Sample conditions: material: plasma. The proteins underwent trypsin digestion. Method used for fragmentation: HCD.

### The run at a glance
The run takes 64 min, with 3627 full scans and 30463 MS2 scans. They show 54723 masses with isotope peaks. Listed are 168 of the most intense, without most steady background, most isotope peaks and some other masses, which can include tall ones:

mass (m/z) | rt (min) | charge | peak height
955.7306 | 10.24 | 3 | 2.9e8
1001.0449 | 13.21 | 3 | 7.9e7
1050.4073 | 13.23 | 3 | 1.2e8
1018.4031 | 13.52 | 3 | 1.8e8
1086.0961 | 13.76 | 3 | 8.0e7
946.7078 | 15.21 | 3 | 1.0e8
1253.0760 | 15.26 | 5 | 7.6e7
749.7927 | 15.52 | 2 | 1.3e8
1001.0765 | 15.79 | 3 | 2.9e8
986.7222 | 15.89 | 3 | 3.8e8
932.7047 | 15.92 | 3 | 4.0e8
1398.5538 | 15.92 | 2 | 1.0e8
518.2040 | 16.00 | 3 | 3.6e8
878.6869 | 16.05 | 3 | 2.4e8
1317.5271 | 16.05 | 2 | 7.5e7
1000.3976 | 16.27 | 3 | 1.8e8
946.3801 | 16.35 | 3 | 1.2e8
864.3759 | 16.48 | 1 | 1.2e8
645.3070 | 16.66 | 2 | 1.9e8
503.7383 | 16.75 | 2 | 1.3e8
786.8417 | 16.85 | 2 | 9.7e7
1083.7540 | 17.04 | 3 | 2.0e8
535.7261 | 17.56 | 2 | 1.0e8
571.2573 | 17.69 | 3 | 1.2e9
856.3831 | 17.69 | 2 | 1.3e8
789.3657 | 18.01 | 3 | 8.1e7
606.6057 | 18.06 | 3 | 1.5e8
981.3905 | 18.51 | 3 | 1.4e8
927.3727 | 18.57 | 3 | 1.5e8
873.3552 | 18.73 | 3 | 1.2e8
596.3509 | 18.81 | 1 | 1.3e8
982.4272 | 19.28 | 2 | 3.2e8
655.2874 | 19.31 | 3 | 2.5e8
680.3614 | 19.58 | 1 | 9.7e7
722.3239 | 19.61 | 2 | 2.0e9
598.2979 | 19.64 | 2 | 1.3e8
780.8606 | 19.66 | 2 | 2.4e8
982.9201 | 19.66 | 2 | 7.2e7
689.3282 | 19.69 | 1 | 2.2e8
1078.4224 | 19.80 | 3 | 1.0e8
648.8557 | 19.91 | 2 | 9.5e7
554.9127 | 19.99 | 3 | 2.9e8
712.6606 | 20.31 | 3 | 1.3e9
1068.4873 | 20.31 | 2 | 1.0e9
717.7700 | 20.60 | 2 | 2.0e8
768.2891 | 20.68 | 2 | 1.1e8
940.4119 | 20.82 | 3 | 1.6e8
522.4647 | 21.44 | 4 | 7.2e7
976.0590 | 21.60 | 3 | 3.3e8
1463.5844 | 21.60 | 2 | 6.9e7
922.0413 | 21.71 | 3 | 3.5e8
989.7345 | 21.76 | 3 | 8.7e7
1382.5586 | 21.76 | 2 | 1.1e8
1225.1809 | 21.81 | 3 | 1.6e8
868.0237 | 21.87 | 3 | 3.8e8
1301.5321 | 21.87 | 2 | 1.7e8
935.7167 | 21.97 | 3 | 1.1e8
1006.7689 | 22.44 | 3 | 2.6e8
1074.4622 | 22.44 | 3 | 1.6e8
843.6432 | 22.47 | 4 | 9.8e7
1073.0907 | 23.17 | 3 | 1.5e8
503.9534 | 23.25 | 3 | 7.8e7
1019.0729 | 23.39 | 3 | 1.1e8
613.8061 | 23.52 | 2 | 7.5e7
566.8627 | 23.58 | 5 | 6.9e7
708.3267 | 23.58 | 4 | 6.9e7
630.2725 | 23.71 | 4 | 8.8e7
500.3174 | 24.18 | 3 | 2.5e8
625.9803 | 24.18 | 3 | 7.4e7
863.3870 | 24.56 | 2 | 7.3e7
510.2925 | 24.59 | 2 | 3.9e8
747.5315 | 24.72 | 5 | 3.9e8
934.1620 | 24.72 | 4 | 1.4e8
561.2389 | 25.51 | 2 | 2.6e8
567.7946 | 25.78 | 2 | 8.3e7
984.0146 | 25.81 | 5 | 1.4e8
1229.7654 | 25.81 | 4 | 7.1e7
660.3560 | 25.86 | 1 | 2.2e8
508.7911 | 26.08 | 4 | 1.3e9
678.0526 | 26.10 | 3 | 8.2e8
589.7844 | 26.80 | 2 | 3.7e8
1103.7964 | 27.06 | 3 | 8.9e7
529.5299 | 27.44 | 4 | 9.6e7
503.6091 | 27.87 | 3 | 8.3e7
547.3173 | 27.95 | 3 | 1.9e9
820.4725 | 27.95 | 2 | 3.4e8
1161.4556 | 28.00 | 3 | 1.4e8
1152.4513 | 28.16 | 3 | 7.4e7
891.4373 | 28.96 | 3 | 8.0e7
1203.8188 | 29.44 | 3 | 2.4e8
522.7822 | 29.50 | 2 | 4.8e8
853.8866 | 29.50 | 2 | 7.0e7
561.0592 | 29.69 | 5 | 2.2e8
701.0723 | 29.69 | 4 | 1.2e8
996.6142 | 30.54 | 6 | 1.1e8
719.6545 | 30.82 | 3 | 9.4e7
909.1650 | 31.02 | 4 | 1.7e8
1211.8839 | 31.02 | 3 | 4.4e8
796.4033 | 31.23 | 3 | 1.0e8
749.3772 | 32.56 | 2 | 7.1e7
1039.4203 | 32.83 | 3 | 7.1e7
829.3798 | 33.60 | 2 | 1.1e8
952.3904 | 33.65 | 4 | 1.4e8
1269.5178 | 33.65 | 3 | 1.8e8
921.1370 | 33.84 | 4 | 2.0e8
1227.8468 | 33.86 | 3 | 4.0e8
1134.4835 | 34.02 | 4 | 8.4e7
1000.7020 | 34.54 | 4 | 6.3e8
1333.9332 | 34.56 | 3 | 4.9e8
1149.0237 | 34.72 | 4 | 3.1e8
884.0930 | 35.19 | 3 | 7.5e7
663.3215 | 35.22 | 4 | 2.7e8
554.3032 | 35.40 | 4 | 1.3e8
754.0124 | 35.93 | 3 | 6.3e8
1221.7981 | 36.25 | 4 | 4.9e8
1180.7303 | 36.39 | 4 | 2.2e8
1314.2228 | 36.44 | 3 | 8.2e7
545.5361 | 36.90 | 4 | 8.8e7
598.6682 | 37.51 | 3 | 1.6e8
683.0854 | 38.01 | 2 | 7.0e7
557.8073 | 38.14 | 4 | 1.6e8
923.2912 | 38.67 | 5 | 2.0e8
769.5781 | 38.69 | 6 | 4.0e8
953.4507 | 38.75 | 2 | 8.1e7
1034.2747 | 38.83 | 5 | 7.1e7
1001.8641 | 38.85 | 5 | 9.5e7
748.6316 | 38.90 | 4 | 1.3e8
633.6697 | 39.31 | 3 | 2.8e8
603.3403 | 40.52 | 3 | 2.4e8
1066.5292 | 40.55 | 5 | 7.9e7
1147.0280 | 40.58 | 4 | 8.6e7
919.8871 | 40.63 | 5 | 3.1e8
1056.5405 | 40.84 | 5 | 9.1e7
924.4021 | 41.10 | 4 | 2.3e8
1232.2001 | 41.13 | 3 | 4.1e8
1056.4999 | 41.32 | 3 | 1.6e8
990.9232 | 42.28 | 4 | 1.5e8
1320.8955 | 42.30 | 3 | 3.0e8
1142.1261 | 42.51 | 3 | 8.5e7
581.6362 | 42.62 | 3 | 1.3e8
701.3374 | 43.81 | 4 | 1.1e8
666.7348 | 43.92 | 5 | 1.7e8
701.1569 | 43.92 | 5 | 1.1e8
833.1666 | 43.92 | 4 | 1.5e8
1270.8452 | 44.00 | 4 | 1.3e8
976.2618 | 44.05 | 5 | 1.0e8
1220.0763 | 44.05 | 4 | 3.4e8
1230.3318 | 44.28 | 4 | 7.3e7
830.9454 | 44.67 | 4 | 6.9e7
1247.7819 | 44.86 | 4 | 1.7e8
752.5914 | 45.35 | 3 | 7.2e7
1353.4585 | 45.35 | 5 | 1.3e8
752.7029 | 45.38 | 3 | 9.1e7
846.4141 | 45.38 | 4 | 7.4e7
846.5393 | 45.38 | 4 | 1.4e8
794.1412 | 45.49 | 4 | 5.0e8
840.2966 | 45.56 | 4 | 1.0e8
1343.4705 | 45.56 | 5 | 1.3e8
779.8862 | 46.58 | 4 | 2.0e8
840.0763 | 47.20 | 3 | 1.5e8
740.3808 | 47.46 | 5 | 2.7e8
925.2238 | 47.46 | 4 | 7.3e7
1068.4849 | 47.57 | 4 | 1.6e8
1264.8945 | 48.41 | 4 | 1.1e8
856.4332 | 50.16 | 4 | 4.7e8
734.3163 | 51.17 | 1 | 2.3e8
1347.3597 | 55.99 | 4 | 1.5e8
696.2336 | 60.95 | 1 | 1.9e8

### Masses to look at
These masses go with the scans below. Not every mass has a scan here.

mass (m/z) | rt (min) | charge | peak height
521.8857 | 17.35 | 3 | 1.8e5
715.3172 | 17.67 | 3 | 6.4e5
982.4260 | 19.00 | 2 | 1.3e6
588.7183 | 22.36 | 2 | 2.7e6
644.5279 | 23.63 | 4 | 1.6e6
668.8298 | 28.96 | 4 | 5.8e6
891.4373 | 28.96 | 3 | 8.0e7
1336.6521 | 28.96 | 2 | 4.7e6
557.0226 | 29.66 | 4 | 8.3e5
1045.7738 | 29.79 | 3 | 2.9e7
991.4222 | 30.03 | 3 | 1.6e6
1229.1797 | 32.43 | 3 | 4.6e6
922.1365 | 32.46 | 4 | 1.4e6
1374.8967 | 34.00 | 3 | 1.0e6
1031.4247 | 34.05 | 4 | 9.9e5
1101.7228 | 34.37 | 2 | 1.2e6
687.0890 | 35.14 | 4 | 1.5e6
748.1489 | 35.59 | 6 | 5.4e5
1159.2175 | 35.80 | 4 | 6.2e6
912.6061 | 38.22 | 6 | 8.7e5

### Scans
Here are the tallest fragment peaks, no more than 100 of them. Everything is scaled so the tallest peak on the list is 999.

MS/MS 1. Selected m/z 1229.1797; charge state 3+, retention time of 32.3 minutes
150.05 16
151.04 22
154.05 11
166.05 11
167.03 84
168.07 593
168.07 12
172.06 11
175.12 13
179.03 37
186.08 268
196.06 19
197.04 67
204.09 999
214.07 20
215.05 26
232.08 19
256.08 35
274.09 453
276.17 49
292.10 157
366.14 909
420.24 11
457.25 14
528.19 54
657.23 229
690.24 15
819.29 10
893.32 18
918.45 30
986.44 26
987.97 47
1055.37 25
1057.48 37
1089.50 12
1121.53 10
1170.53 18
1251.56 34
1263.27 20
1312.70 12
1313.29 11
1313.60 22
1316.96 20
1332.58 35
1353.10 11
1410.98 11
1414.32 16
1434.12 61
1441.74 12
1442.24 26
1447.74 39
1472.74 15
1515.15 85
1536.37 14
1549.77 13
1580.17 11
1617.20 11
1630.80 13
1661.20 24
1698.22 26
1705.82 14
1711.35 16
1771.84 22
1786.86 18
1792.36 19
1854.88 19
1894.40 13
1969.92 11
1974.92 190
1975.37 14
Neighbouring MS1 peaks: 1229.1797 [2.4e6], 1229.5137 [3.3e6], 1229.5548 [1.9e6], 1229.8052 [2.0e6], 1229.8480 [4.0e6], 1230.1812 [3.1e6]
Assigned peaks: 175.12 -> y1 +R; 276.17 -> y2 +T; 986.44 -> b8; 1057.48 -> b9 +A; 168.07 -> oxonium HexNAc-2H2O; 186.08 -> oxonium HexNAc-H2O; 204.09 -> oxonium HexNAc; 274.09 -> oxonium NeuAc-H2O; 292.10 -> oxonium NeuAc; 366.14 -> oxonium HexHexNAc; 528.19 -> oxonium Hex2HexNAc; 657.23 -> oxonium HexHexNAcNeuAc; 987.97 -> Y1^2; 1089.50 -> Y2^2; 1170.53 -> Y3^2; 1251.56 -> Y4^2; 1332.58 -> Y5^2; 1771.84 -> Y0; 1974.92 -> Y1
First choice: VC[Carbamidomethyl]QDC[Carbamidomethyl]PLLAPLN[Glycan:HexNAc4Hex5NeuAc1]DTR [0.90]

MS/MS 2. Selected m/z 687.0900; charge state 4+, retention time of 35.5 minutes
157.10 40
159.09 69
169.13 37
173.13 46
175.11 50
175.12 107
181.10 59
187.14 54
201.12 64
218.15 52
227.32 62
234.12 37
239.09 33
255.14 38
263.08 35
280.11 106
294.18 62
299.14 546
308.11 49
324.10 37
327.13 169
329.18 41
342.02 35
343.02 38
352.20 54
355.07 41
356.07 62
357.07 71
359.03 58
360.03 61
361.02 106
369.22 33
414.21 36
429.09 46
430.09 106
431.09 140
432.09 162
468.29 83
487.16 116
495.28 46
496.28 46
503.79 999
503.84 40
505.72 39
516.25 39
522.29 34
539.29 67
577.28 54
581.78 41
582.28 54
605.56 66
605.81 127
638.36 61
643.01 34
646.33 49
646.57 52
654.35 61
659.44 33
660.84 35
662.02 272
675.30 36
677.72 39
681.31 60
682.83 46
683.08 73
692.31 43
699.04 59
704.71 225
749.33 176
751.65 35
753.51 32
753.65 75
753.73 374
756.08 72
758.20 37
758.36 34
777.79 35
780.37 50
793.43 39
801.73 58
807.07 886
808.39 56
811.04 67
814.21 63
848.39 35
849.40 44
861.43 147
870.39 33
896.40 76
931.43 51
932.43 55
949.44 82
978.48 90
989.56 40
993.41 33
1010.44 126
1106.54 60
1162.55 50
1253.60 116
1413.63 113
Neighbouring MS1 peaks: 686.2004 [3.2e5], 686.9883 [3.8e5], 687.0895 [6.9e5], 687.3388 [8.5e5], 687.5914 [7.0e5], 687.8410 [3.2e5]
Assigned peaks: 175.12 -> y1 +R; 369.22 -> y3 +PP; 468.29 -> y4 +V; 654.35 -> y6 +GE; 503.79 -> y9^2 +PVR; 643.01 -> y16^3; 662.02 -> y17^3 +G; 704.71 -> y18^3 +Q; 753.73 -> y19^3 +F; 807.07 -> y20^3 +C[Carbamidomethyl]; 605.56 -> y20^4; 861.43 -> y21^3 +Y; 327.13 -> b2 +YY; 487.16 -> b3 +C[Carbamidomethyl]; 870.39 -> b13^2; 255.14 -> y2-NH3; 352.20 -> y3-NH3; 793.43 -> y7-NH3; 989.56 -> y9-NH3; 495.28 -> y9-NH3^2; 299.14 -> a2; 682.83 -> prec-NH3^4; 280.11 -> int(C[Carbamidomethyl]F-CO); 294.18 -> int(VPP); 308.11 -> int(C[Carbamidomethyl]F); 324.10 -> int(YC[Carbamidomethyl]); 516.25 -> int(RFDP); 539.29 -> int(PVRGE); 638.36 -> int(PVRGEV); 605.81 -> y20^4 iso1; 683.08 -> prec-NH3^4 iso1
First choice: YYC[Carbamidomethyl]FQGNQFLRFDPVRGEVPPR [0.99]

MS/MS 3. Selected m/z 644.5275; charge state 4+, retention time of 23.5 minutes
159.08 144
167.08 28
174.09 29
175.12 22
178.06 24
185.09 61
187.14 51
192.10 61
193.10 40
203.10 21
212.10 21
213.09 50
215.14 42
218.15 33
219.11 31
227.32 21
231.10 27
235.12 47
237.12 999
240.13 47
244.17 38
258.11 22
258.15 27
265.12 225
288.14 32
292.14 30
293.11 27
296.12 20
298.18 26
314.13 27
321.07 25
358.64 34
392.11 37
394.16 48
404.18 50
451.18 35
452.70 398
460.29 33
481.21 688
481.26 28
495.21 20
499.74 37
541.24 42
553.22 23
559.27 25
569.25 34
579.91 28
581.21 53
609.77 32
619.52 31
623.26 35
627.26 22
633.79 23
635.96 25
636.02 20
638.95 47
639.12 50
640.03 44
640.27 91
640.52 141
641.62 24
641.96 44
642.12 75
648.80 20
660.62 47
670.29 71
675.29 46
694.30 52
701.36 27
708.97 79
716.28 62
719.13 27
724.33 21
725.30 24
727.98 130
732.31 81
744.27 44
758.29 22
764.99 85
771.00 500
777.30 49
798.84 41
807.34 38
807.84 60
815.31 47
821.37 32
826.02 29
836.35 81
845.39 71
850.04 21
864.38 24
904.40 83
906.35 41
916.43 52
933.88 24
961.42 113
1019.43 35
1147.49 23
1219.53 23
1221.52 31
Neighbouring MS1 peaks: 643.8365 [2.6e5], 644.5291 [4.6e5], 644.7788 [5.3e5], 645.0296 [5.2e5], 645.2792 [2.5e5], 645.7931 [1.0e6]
Assigned peaks: 218.15 -> y2 +AK; 541.24 -> y4 +C[Carbamidomethyl]Y; 670.29 -> y5 +E; 807.34 -> y6 +H; 404.18 -> y6^2; 904.40 -> y7 +P; 452.70 -> y7^2; 1147.49 -> y9 +AD[Carbamidomethyl]; 609.77 -> y10^2 +A; 725.30 -> y12^2 +C[Carbamidomethyl]A; 579.91 -> y14^3 +KC[Carbamidomethyl]; 933.88 -> y15^2 +E; 660.62 -> y16^3 +L; 694.30 -> y17^3 +T; 727.98 -> y18^3 +T; 771.00 -> y19^3 +E; 265.12 -> b2 +TY; 394.16 -> b3 +E; 495.21 -> b4 +T; 836.35 -> b14^2; 237.12 -> a2; 640.03 -> prec-H2O^4; 640.27 -> prec-NH3^4; 185.09 -> int(TT-H2O); 187.14 -> int(TL-CO); 203.10 -> int(TT); 213.09 -> int(ET-H2O); 215.14 -> int(TL); 231.10 -> int(ET); 235.12 -> int(PH); 240.13 -> int(EK-H2O); 258.15 -> int(EK); 293.11 -> int(YE); 321.07 -> int(C[Carbamidomethyl]C[Carbamidomethyl]); 392.11 -> int(C[Carbamidomethyl]C[Carbamidomethyl]A); 758.29 -> int(PHEC[Carbamidomethyl]YA); 640.52 -> prec-NH3^4 iso1
First choice: TYETTLEKC[Carbamidomethyl]C[Carbamidomethyl]AAAD[Carbamidomethyl]PHEC[Carbamidomethyl]YAK [0.35] or TYETTLEKC[Carbamidomethyl]C[Carbamidomethyl]AAADPH[Carbamidomethyl]EC[Carbamidomethyl]YAK [0.25] or other [0.40]
The site of the modification is ambiguous.

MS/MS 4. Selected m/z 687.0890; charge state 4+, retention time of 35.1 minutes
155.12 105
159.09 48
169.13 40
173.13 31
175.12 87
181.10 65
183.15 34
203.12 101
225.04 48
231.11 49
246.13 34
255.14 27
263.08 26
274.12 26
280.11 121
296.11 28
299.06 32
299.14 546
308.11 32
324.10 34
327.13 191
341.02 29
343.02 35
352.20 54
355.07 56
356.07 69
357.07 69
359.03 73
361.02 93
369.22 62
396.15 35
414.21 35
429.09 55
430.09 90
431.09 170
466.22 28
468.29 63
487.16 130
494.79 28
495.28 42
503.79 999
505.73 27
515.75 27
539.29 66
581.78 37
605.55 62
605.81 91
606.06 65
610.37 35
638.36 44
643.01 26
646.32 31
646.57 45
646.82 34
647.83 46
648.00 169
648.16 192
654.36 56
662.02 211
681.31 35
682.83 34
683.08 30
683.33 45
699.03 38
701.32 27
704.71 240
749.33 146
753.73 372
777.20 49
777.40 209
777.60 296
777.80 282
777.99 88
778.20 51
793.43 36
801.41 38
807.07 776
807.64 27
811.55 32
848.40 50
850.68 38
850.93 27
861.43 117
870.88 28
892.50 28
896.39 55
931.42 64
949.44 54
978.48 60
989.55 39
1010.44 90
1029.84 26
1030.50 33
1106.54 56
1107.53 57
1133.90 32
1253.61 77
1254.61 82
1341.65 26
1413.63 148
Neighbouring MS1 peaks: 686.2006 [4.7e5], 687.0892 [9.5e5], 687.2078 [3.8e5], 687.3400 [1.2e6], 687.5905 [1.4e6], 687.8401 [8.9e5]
Same precursor as scan 2 and at about the same time. Recurring here: scan 2's y9^2, y16^3, y17^3, y18^3, y19^3, y20^3, y20^4 and y21^3.
Assigned peaks: 175.12 -> y1 +R; 369.22 -> y3 +PP; 468.29 -> y4 +V; 654.36 -> y6 +GE; 503.79 -> y9^2 +PVR; 643.01 -> y16^3; 662.02 -> y17^3 +G; 704.71 -> y18^3 +Q; 753.73 -> y19^3 +F; 807.07 -> y20^3 +C[Carbamidomethyl]; 605.55 -> y20^4; 861.43 -> y21^3 +Y; 646.32 -> y21^4; 327.13 -> b2 +YY; 487.16 -> b3 +C[Carbamidomethyl]; 255.14 -> y2-NH3; 352.20 -> y3-NH3; 793.43 -> y7-NH3; 892.50 -> y8-NH3; 989.55 -> y9-NH3; 494.79 -> y9-H2O^2; 495.28 -> y9-NH3^2; 299.14 -> a2; 682.83 -> prec-NH3^4; 280.11 -> int(C[Carbamidomethyl]F-CO); 296.11 -> int(YC[Carbamidomethyl]-CO); 308.11 -> int(C[Carbamidomethyl]F); 324.10 -> int(YC[Carbamidomethyl]); 539.29 -> int(PVRGE); 638.36 -> int(PVRGEV); 605.81 -> y20^4 iso1; 606.06 -> y20^4 iso2; 646.57 -> y21^4 iso1; 646.82 -> y21^4 iso2; 683.08 -> prec-NH3^4 iso1; 683.33 -> prec-NH3^4 iso2
First choice: YYC[Carbamidomethyl]FQGNQFLRFDPVRGEVPPR [0.99]

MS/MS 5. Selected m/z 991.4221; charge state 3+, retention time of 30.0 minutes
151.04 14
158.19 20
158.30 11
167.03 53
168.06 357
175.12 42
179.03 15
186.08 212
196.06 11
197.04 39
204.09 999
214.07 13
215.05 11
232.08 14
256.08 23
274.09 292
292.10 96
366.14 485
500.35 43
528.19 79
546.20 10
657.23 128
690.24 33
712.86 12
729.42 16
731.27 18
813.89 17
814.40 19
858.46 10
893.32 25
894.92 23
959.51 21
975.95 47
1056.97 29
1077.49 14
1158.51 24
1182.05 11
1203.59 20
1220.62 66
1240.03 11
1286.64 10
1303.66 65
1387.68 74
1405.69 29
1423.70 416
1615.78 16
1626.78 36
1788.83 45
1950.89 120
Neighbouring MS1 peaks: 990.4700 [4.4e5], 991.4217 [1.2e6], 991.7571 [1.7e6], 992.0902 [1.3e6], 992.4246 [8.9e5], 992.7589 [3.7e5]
Assigned peaks: 175.12 -> y1 +R; 500.35 -> y4 +LLV; 729.42 -> y6 +ND; 858.46 -> y7 +E; 959.51 -> y8 +T; 168.06 -> oxonium HexNAc-2H2O; 186.08 -> oxonium HexNAc-H2O; 204.09 -> oxonium HexNAc; 274.09 -> oxonium NeuAc-H2O; 292.10 -> oxonium NeuAc; 366.14 -> oxonium HexHexNAc; 528.19 -> oxonium Hex2HexNAc; 657.23 -> oxonium HexHexNAcNeuAc; 813.89 -> Y2^2; 894.92 -> Y3^2; 975.95 -> Y4^2; 1056.97 -> Y5^2; 1220.62 -> Y0; 1423.70 -> Y1; 1626.78 -> Y2; 1788.83 -> Y3; 1950.89 -> Y4; 814.40 -> Y2^2 iso1
First choice: N[Glycan:HexNAc4Hex4NeuAc1]FTENDLLVR [0.90]

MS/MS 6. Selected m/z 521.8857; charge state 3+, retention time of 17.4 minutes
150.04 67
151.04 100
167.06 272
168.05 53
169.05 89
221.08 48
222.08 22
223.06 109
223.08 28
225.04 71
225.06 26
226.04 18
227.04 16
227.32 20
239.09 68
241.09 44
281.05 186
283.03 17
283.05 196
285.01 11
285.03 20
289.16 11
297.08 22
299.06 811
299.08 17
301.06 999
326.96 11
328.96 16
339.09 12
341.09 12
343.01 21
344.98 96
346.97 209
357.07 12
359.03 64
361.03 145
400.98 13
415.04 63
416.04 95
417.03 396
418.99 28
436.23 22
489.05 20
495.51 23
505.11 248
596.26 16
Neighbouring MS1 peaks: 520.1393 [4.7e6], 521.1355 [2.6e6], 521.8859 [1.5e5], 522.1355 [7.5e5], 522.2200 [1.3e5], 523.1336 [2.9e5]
Assigned peaks: 289.16 -> y3 +GGR; 436.23 -> y4 +F; 596.26 -> y5 +C[Carbamidomethyl]
First choice: QGHVEQC[Carbamidomethyl]EC[Carbamidomethyl]FGGR [0.90]

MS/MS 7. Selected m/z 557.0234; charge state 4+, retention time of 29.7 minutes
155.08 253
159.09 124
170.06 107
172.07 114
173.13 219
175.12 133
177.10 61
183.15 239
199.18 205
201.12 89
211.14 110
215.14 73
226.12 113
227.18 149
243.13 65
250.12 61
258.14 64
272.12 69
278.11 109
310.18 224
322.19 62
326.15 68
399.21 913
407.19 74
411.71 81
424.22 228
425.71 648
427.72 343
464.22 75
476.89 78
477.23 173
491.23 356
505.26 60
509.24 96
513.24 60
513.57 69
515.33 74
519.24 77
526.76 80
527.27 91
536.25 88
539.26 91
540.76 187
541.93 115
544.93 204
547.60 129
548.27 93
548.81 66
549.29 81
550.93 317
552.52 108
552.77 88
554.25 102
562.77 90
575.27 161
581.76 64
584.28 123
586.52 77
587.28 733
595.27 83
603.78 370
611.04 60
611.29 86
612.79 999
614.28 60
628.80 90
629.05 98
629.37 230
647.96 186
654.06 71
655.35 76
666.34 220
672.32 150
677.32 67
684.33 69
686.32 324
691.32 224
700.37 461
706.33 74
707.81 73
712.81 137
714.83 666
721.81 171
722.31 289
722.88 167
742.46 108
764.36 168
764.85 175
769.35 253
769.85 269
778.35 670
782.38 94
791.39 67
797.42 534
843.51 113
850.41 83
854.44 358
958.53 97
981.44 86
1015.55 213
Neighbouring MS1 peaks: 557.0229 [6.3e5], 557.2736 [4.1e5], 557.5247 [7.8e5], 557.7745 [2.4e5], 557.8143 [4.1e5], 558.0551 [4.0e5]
Assigned peaks: 310.18 -> y2 +YK; 424.22 -> y3 +N; 587.28 -> y4 +Y; 700.37 -> y5 +I; 797.42 -> y6 +P; 399.21 -> y6^2; 854.44 -> y7 +G; 427.72 -> y7^2; 850.41 -> b8; 425.71 -> b8^2; 981.44 -> b9 +M; 491.23 -> b9^2; 540.76 -> b10^2 +V; 584.28 -> b11^2 +S; 612.79 -> b12^2 +G; 686.32 -> b13^2 +F; 714.83 -> b14^2 +G; 476.89 -> b14^3; 509.24 -> b15^3 +P; 407.19 -> y3-NH3; 575.27 -> b11-H2O^2; 603.78 -> b12-H2O^2; 677.32 -> b13-H2O^2; 552.52 -> prec-H2O^4; 552.77 -> prec-NH3^4; 155.08 -> int(GP); 183.15 -> int(PI-CO); 211.14 -> int(PI); 250.12 -> int(YN-CO); 278.11 -> int(YN)
First choice: KPDVSHGEMVSGFGPIYNYK [0.99]

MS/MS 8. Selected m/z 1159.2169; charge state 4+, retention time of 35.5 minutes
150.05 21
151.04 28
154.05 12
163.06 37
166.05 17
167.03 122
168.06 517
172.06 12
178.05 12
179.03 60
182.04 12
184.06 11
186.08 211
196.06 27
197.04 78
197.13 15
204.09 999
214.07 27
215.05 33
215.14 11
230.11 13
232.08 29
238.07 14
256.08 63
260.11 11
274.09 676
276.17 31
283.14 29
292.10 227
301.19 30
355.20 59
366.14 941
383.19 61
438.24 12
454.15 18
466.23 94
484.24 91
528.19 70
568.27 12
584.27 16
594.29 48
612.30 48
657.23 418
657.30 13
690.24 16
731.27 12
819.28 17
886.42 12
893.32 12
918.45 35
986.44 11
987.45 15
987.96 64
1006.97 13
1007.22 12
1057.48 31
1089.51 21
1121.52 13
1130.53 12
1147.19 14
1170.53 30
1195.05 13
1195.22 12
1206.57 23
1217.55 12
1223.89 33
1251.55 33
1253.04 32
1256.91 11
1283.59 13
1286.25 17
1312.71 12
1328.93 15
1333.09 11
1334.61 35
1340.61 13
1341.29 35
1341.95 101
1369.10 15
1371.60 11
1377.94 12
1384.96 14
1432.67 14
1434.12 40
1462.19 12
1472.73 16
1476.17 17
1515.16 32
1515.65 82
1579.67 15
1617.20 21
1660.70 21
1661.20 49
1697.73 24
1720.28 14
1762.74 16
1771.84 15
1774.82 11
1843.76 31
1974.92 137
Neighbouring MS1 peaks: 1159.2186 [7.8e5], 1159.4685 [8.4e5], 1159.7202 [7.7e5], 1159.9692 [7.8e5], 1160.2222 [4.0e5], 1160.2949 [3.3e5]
Assigned peaks: 276.17 -> y2 +TR; 260.11 -> b2 +VC[Carbamidomethyl]; 986.44 -> b8; 1057.48 -> b9 +A; 168.06 -> oxonium HexNAc-2H2O; 186.08 -> oxonium HexNAc-H2O; 204.09 -> oxonium HexNAc; 274.09 -> oxonium NeuAc-H2O; 292.10 -> oxonium NeuAc; 366.14 -> oxonium HexHexNAc; 528.19 -> oxonium Hex2HexNAc; 657.23 -> oxonium HexHexNAcNeuAc; 886.42 -> Y0^2; 987.96 -> Y1^2; 1089.51 -> Y2^2; 1170.53 -> Y3^2; 1251.55 -> Y4^2; 1771.84 -> Y0; 1974.92 -> Y1; 987.45 -> b8 iso1
First choice: VC[Carbamidomethyl]QDC[Carbamidomethyl]PLLAPLN[Glycan:HexNAc5Hex6NeuAc3]DTR picked at isotope +1 [0.90]

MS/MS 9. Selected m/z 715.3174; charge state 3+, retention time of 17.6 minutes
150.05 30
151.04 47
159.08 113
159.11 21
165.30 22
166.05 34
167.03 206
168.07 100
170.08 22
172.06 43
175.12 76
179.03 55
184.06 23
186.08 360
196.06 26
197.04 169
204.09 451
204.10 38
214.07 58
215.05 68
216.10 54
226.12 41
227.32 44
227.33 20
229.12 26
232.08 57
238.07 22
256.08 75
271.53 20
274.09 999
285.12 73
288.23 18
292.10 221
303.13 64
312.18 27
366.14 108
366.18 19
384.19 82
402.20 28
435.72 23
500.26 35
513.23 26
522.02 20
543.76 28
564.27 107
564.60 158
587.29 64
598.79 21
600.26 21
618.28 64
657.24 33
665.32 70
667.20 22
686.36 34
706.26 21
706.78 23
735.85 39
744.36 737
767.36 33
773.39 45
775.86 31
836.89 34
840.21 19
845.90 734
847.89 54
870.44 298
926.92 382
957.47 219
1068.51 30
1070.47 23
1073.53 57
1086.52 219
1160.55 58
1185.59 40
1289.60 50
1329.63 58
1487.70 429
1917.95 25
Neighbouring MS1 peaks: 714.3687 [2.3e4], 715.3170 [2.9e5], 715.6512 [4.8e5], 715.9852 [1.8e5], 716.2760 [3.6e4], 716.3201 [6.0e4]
Assigned peaks: 175.12 -> y1 +R; 312.18 -> y2 +H; 500.26 -> y4 +ST; 587.29 -> y5 +S; 686.36 -> y6 +V; 773.39 -> y7 +S; 870.44 -> y8 +P; 435.72 -> y8^2; 957.47 -> y9 +S; 1086.52 -> y10 +E; 543.76 -> y10^2; 1185.59 -> y11 +V; 1329.63 -> y13 +GS; 665.32 -> y13^2; 159.08 -> b2 +SA; 216.10 -> b3 +G; 303.13 -> b4 +S; 402.20 -> b5 +V; 618.28 -> b7 +ES; 1068.51 -> y10-H2O; 285.12 -> b4-H2O; 384.19 -> b5-H2O; 513.23 -> b6-H2O; 600.26 -> b7-H2O; 168.07 -> oxonium HexNAc-2H2O; 186.08 -> oxonium HexNAc-H2O; 204.09 -> oxonium HexNAc; 274.09 -> oxonium NeuAc-H2O; 292.10 -> oxonium NeuAc; 366.14 -> oxonium HexHexNAc; 564.27 -> Y1^3; 657.24 -> oxonium HexHexNAcNeuAc; 744.36 -> Y0^2; 845.90 -> Y1^2; 1487.70 -> Y0; 229.12 -> int(VE); 564.60 -> Y1^3 iso1
First choice: SAGSVESPSVSSTHR with O-linked sugar of composition HexNAc1Hex1NeuAc1 (+656.228 Da); the site is not settled [0.90]

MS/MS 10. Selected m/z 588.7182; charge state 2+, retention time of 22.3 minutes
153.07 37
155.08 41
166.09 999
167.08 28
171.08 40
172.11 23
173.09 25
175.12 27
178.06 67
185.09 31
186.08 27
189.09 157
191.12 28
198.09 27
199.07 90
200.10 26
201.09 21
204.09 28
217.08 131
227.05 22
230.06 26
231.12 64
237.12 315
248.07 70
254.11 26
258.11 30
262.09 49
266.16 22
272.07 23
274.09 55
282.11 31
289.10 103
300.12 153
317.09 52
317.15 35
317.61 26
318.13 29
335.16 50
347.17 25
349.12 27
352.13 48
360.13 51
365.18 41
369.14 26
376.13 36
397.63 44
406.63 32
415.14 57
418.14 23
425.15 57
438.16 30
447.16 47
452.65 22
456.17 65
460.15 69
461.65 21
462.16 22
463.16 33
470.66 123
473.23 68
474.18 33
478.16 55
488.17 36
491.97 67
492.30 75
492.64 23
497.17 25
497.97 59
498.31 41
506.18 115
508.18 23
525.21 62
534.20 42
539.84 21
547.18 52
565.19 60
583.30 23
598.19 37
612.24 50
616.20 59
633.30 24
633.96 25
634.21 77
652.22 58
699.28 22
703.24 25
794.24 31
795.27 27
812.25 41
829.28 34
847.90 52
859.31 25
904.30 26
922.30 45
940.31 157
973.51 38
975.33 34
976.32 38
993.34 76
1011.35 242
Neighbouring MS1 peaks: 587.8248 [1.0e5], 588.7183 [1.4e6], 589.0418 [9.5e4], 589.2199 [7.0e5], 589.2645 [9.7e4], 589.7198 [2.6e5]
Assigned peaks: 166.09 -> y1 +F; 237.12 -> y2 +A; 365.18 -> y3 +Q; 525.21 -> y4 +C[Carbamidomethyl]; 612.24 -> y5 +S; 699.28 -> y6 +S; 859.31 -> y7 +C[Carbamidomethyl]; 217.08 -> b2 +DT; 318.13 -> b3 +T; 478.16 -> b4 +C[Carbamidomethyl]; 565.19 -> b5 +S; 652.22 -> b6 +S; 812.25 -> b7 +C[Carbamidomethyl]; 940.31 -> b8 +Q; 1011.35 -> b9 +A; 347.17 -> y3-H2O; 508.18 -> y4-NH3; 199.07 -> b2-H2O; 300.12 -> b3-H2O; 460.15 -> b4-H2O; 547.18 -> b5-H2O; 634.21 -> b6-H2O; 794.24 -> b7-H2O; 922.30 -> b8-H2O; 993.34 -> b9-H2O; 189.09 -> a2; 172.11 -> int(QA-CO); 200.10 -> int(QA); 230.06 -> int(C[Carbamidomethyl]S-H2O); 248.07 -> int(C[Carbamidomethyl]S); 262.09 -> int(TC[Carbamidomethyl]); 289.10 -> int(C[Carbamidomethyl]Q); 349.12 -> int(TC[Carbamidomethyl]S); 360.13 -> int(C[Carbamidomethyl]QA); 376.13 -> int(SC[Carbamidomethyl]Q); 447.16 -> int(SC[Carbamidomethyl]QA); 463.16 -> int(SSC[Carbamidomethyl]Q)
First choice: DTTC[Carbamidomethyl]SSC[Carbamidomethyl]QAF [0.99]

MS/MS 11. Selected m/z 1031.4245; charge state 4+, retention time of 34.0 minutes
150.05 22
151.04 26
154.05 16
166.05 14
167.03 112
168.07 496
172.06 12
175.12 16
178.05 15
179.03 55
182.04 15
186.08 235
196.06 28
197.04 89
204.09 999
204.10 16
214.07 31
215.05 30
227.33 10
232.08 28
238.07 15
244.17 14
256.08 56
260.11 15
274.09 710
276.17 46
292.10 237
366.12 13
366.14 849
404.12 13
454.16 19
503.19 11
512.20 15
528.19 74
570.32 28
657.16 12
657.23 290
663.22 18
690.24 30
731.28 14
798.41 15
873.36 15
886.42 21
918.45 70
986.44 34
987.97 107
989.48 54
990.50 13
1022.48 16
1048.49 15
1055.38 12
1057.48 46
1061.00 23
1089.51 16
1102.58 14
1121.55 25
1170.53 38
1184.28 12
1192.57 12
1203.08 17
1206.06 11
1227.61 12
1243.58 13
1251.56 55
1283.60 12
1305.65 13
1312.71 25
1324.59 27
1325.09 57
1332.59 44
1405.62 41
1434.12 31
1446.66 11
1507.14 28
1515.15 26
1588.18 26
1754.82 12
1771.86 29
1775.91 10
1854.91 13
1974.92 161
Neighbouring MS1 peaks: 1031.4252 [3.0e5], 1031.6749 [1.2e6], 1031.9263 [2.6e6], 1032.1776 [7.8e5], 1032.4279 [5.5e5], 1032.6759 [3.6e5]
Assigned peaks: 175.12 -> y1 +R; 276.17 -> y2 +T; 260.11 -> b2 +VC[Carbamidomethyl]; 503.19 -> b4 +QD; 663.22 -> b5 +C[Carbamidomethyl]; 873.36 -> b7 +PL; 986.44 -> b8 +L; 1057.48 -> b9 +A; 168.07 -> oxonium HexNAc-2H2O; 186.08 -> oxonium HexNAc-H2O; 204.09 -> oxonium HexNAc; 274.09 -> oxonium NeuAc-H2O; 292.10 -> oxonium NeuAc; 366.14 -> oxonium HexHexNAc; 512.20 -> oxonium HexHexNAcFuc; 528.19 -> oxonium Hex2HexNAc; 657.23 -> oxonium HexHexNAcNeuAc; 987.97 -> Y1^2; 1061.00 -> Y1+Fuc^2; 1089.51 -> Y2^2; 1170.53 -> Y3^2; 1251.56 -> Y4^2; 1332.59 -> Y5^2; 1771.86 -> Y0; 1974.92 -> Y1; 404.12 -> int(C[Carbamidomethyl]QD)
First choice: VC[Carbamidomethyl]QDC[Carbamidomethyl]PLLAPLN[Glycan:HexNAc4Hex5Fuc1NeuAc2]DTR [0.90]

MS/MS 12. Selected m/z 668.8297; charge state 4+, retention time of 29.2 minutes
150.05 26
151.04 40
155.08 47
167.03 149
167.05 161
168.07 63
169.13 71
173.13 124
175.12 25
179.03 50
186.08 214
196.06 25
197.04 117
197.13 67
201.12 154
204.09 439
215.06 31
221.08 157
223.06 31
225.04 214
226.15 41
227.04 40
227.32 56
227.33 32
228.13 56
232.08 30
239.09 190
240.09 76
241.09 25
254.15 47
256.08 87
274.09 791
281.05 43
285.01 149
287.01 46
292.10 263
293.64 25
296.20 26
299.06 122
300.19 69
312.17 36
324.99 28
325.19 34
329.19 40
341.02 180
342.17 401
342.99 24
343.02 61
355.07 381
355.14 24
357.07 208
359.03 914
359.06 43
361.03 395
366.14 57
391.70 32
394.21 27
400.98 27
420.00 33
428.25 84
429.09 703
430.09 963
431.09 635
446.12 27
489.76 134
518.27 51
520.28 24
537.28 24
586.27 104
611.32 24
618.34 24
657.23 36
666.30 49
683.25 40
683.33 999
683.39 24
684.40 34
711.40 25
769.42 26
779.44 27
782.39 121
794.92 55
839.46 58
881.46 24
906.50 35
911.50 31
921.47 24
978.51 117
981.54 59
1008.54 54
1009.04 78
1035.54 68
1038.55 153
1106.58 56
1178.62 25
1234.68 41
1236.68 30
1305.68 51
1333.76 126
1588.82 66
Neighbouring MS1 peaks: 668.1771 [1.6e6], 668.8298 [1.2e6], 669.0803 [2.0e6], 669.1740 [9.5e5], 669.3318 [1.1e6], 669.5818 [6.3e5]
Assigned peaks: 175.12 -> y1 +R; 329.19 -> y3 +PG; 586.27 -> y5 +PC[Carbamidomethyl]; 293.64 -> y5^2; 683.33 -> y6 +P; 342.17 -> y6^2; 782.39 -> y7 +V; 391.70 -> y7^2; 881.46 -> y8 +V; 978.51 -> y9 +P; 489.76 -> y9^2; 1035.54 -> y10 +G; 518.27 -> y10^2; 1106.58 -> y11 +A; 1305.68 -> y14 +GAA; 1588.82 -> y17 +PSV; 794.92 -> y17^2; 201.12 -> b2 +TV; 300.19 -> b3 +V; 428.25 -> b4 +Q; 711.40 -> b7 +PSV; 839.46 -> b9 +GA; 981.54 -> b11 +AA; 1038.55 -> b12 +G; 1234.68 -> b14 +PV; 1333.76 -> b15 +V; 312.17 -> y3-NH3; 666.30 -> y6-NH3; 173.13 -> a2; 168.07 -> oxonium HexNAc-2H2O; 186.08 -> oxonium HexNAc-H2O; 204.09 -> oxonium HexNAc; 274.09 -> oxonium NeuAc-H2O; 292.10 -> oxonium NeuAc; 366.14 -> oxonium HexHexNAc; 657.23 -> oxonium HexHexNAcNeuAc; 1008.54 -> Y0^2; 155.08 -> int(GP); 169.13 -> int(PV-CO); 197.13 -> int(PV); 228.13 -> int(VQ); 254.15 -> int(GPV); 296.20 -> int(PVV); 325.19 -> int(VQP); 355.14 -> int(PPC[Carbamidomethyl]); 1009.04 -> Y0^2 iso1
First choice: TVVQPSVGAAAGPVVPPC[Carbamidomethyl]PGR with O-linked sugar of composition HexNAc1Hex1NeuAc1 (+656.228 Da); the site is not settled [0.90]

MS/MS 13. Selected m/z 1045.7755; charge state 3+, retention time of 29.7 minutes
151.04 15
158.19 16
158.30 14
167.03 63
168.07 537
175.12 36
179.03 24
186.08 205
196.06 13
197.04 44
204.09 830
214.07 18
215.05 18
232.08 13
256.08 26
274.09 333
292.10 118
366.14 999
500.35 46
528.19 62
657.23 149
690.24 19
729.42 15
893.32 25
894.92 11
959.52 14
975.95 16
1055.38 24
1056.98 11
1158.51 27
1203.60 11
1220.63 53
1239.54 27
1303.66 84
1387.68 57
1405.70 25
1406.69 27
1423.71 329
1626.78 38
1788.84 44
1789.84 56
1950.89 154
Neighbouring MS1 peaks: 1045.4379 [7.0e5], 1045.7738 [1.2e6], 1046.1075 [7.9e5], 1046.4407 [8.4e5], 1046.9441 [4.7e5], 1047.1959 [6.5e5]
Assigned peaks: 175.12 -> y1 +R; 500.35 -> y4 +LLV; 729.42 -> y6 +ND; 959.52 -> y8 +TE; 168.07 -> oxonium HexNAc-2H2O; 186.08 -> oxonium HexNAc-H2O; 204.09 -> oxonium HexNAc; 274.09 -> oxonium NeuAc-H2O; 292.10 -> oxonium NeuAc; 366.14 -> oxonium HexHexNAc; 528.19 -> oxonium Hex2HexNAc; 657.23 -> oxonium HexHexNAcNeuAc; 894.92 -> Y3^2; 975.95 -> Y4^2; 1056.98 -> Y5^2; 1220.63 -> Y0; 1423.71 -> Y1; 1626.78 -> Y2; 1788.84 -> Y3; 1950.89 -> Y4; 1789.84 -> Y3 iso1
First choice: N[Glycan:HexNAc4Hex5NeuAc1]FTENDLLVR picked at isotope +1 [0.90]

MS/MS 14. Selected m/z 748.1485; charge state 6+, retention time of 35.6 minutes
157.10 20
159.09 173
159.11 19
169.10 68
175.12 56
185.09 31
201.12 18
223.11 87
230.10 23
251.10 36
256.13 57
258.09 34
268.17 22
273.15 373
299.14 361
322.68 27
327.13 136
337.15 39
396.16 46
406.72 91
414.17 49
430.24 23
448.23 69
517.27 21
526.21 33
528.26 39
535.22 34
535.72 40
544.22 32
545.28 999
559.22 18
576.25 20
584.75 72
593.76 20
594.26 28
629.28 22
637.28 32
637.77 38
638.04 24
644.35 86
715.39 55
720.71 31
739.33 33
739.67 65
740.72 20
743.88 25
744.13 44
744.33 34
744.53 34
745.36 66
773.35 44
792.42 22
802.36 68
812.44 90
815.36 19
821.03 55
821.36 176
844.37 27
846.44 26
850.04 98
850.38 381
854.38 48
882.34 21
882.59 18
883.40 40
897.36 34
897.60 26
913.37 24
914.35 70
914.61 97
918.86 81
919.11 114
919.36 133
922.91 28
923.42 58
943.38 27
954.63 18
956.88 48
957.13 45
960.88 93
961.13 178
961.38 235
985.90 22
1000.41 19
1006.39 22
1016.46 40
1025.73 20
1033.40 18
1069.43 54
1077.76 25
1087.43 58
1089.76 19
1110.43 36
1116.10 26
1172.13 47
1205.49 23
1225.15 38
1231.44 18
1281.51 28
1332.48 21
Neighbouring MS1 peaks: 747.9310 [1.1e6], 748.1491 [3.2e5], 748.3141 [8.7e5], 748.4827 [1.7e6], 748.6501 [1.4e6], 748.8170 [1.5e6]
Assigned peaks: 175.12 -> y1 +R; 448.23 -> y3 +C[Carbamidomethyl]L; 545.28 -> y4 +P; 273.15 -> y4^2; 644.35 -> y5 +V; 322.68 -> y5^2; 715.39 -> y6 +A; 812.44 -> y7 +P; 406.72 -> y7^2; 327.13 -> b2 +YY; 414.17 -> b3 +S; 528.26 -> y4-NH3; 815.36 -> y14-NH3^2; 883.40 -> y15-H2O^2; 396.16 -> b3-H2O; 559.22 -> b4-H2O; 299.14 -> a2; 157.10 -> int(PS-CO); 169.10 -> int(PA); 185.09 -> int(PS); 223.11 -> int(YS-CO); 230.10 -> int(PC[Carbamidomethyl]-CO); 251.10 -> int(YS); 256.13 -> int(SPA); 258.09 -> int(PC[Carbamidomethyl]); 268.17 -> int(PAV); 159.09 -> Imm-W
First choice: YYSYYC[Carbamidomethyl]DEHFETPSGSYWDHIHC[Carbamidomethyl]TQDGWSPAVPC[Carbamidomethyl]LR [0.60] or other [0.40]

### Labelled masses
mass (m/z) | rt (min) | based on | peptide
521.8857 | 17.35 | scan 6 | QGHVEQC[Carbamidomethyl]EC[Carbamidomethyl]FGGR
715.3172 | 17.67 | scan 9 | SAGSVESPSVSSTHR and O-linked sugar of composition HexNAc1Hex1NeuAc1 (+656.228 Da), position not fixed by the fragments
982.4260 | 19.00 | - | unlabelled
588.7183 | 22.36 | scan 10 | DTTC[Carbamidomethyl]SSC[Carbamidomethyl]QAF
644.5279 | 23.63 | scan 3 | TYETTLEKC[Carbamidomethyl]C[Carbamidomethyl]AAAD[Carbamidomethyl]PHEC[Carbamidomethyl]YAK (only a guess)
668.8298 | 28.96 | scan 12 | TVVQPSVGAAAGPVVPPC[Carbamidomethyl]PGR plus O-linked sugar of composition HexNAc1Hex1NeuAc1 (+656.228 Da), site not determined
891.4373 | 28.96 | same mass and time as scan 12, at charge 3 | TVVQPSVGAAAGPVVPPC[Carbamidomethyl]PGR, carrying O-linked sugar of composition HexNAc1Hex1NeuAc1 (+656.228 Da) at an undetermined site
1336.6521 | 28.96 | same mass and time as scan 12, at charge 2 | TVVQPSVGAAAGPVVPPC[Carbamidomethyl]PGR plus O-linked sugar of composition HexNAc1Hex1NeuAc1 (+656.228 Da), site not determined
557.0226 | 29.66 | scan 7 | KPDVSHGEMVSGFGPIYNYK
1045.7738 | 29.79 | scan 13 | N[Glycan:HexNAc4Hex5NeuAc1]FTENDLLVR picked at isotope +1
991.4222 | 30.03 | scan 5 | N[Glycan:HexNAc4Hex4NeuAc1]FTENDLLVR
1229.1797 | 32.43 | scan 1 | VC[Carbamidomethyl]QDC[Carbamidomethyl]PLLAPLN[Glycan:HexNAc4Hex5NeuAc1]DTR
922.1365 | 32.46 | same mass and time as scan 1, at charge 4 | VC[Carbamidomethyl]QDC[Carbamidomethyl]PLLAPLN[Glycan:HexNAc4Hex5NeuAc1]DTR
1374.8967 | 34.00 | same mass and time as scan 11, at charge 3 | VC[Carbamidomethyl]QDC[Carbamidomethyl]PLLAPLN[Glycan:HexNAc4Hex5Fuc1NeuAc2]DTR
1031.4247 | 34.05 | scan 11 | VC[Carbamidomethyl]QDC[Carbamidomethyl]PLLAPLN[Glycan:HexNAc4Hex5Fuc1NeuAc2]DTR
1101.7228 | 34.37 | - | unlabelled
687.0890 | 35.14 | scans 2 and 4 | YYC[Carbamidomethyl]FQGNQFLRFDPVRGEVPPR
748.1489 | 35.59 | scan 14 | YYSYYC[Carbamidomethyl]DEHFETPSGSYWDHIHC[Carbamidomethyl]TQDGWSPAVPC[Carbamidomethyl]LR (uncertain)
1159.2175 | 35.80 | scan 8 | VC[Carbamidomethyl]QDC[Carbamidomethyl]PLLAPLN[Glycan:HexNAc5Hex6NeuAc3]DTR picked at isotope +1
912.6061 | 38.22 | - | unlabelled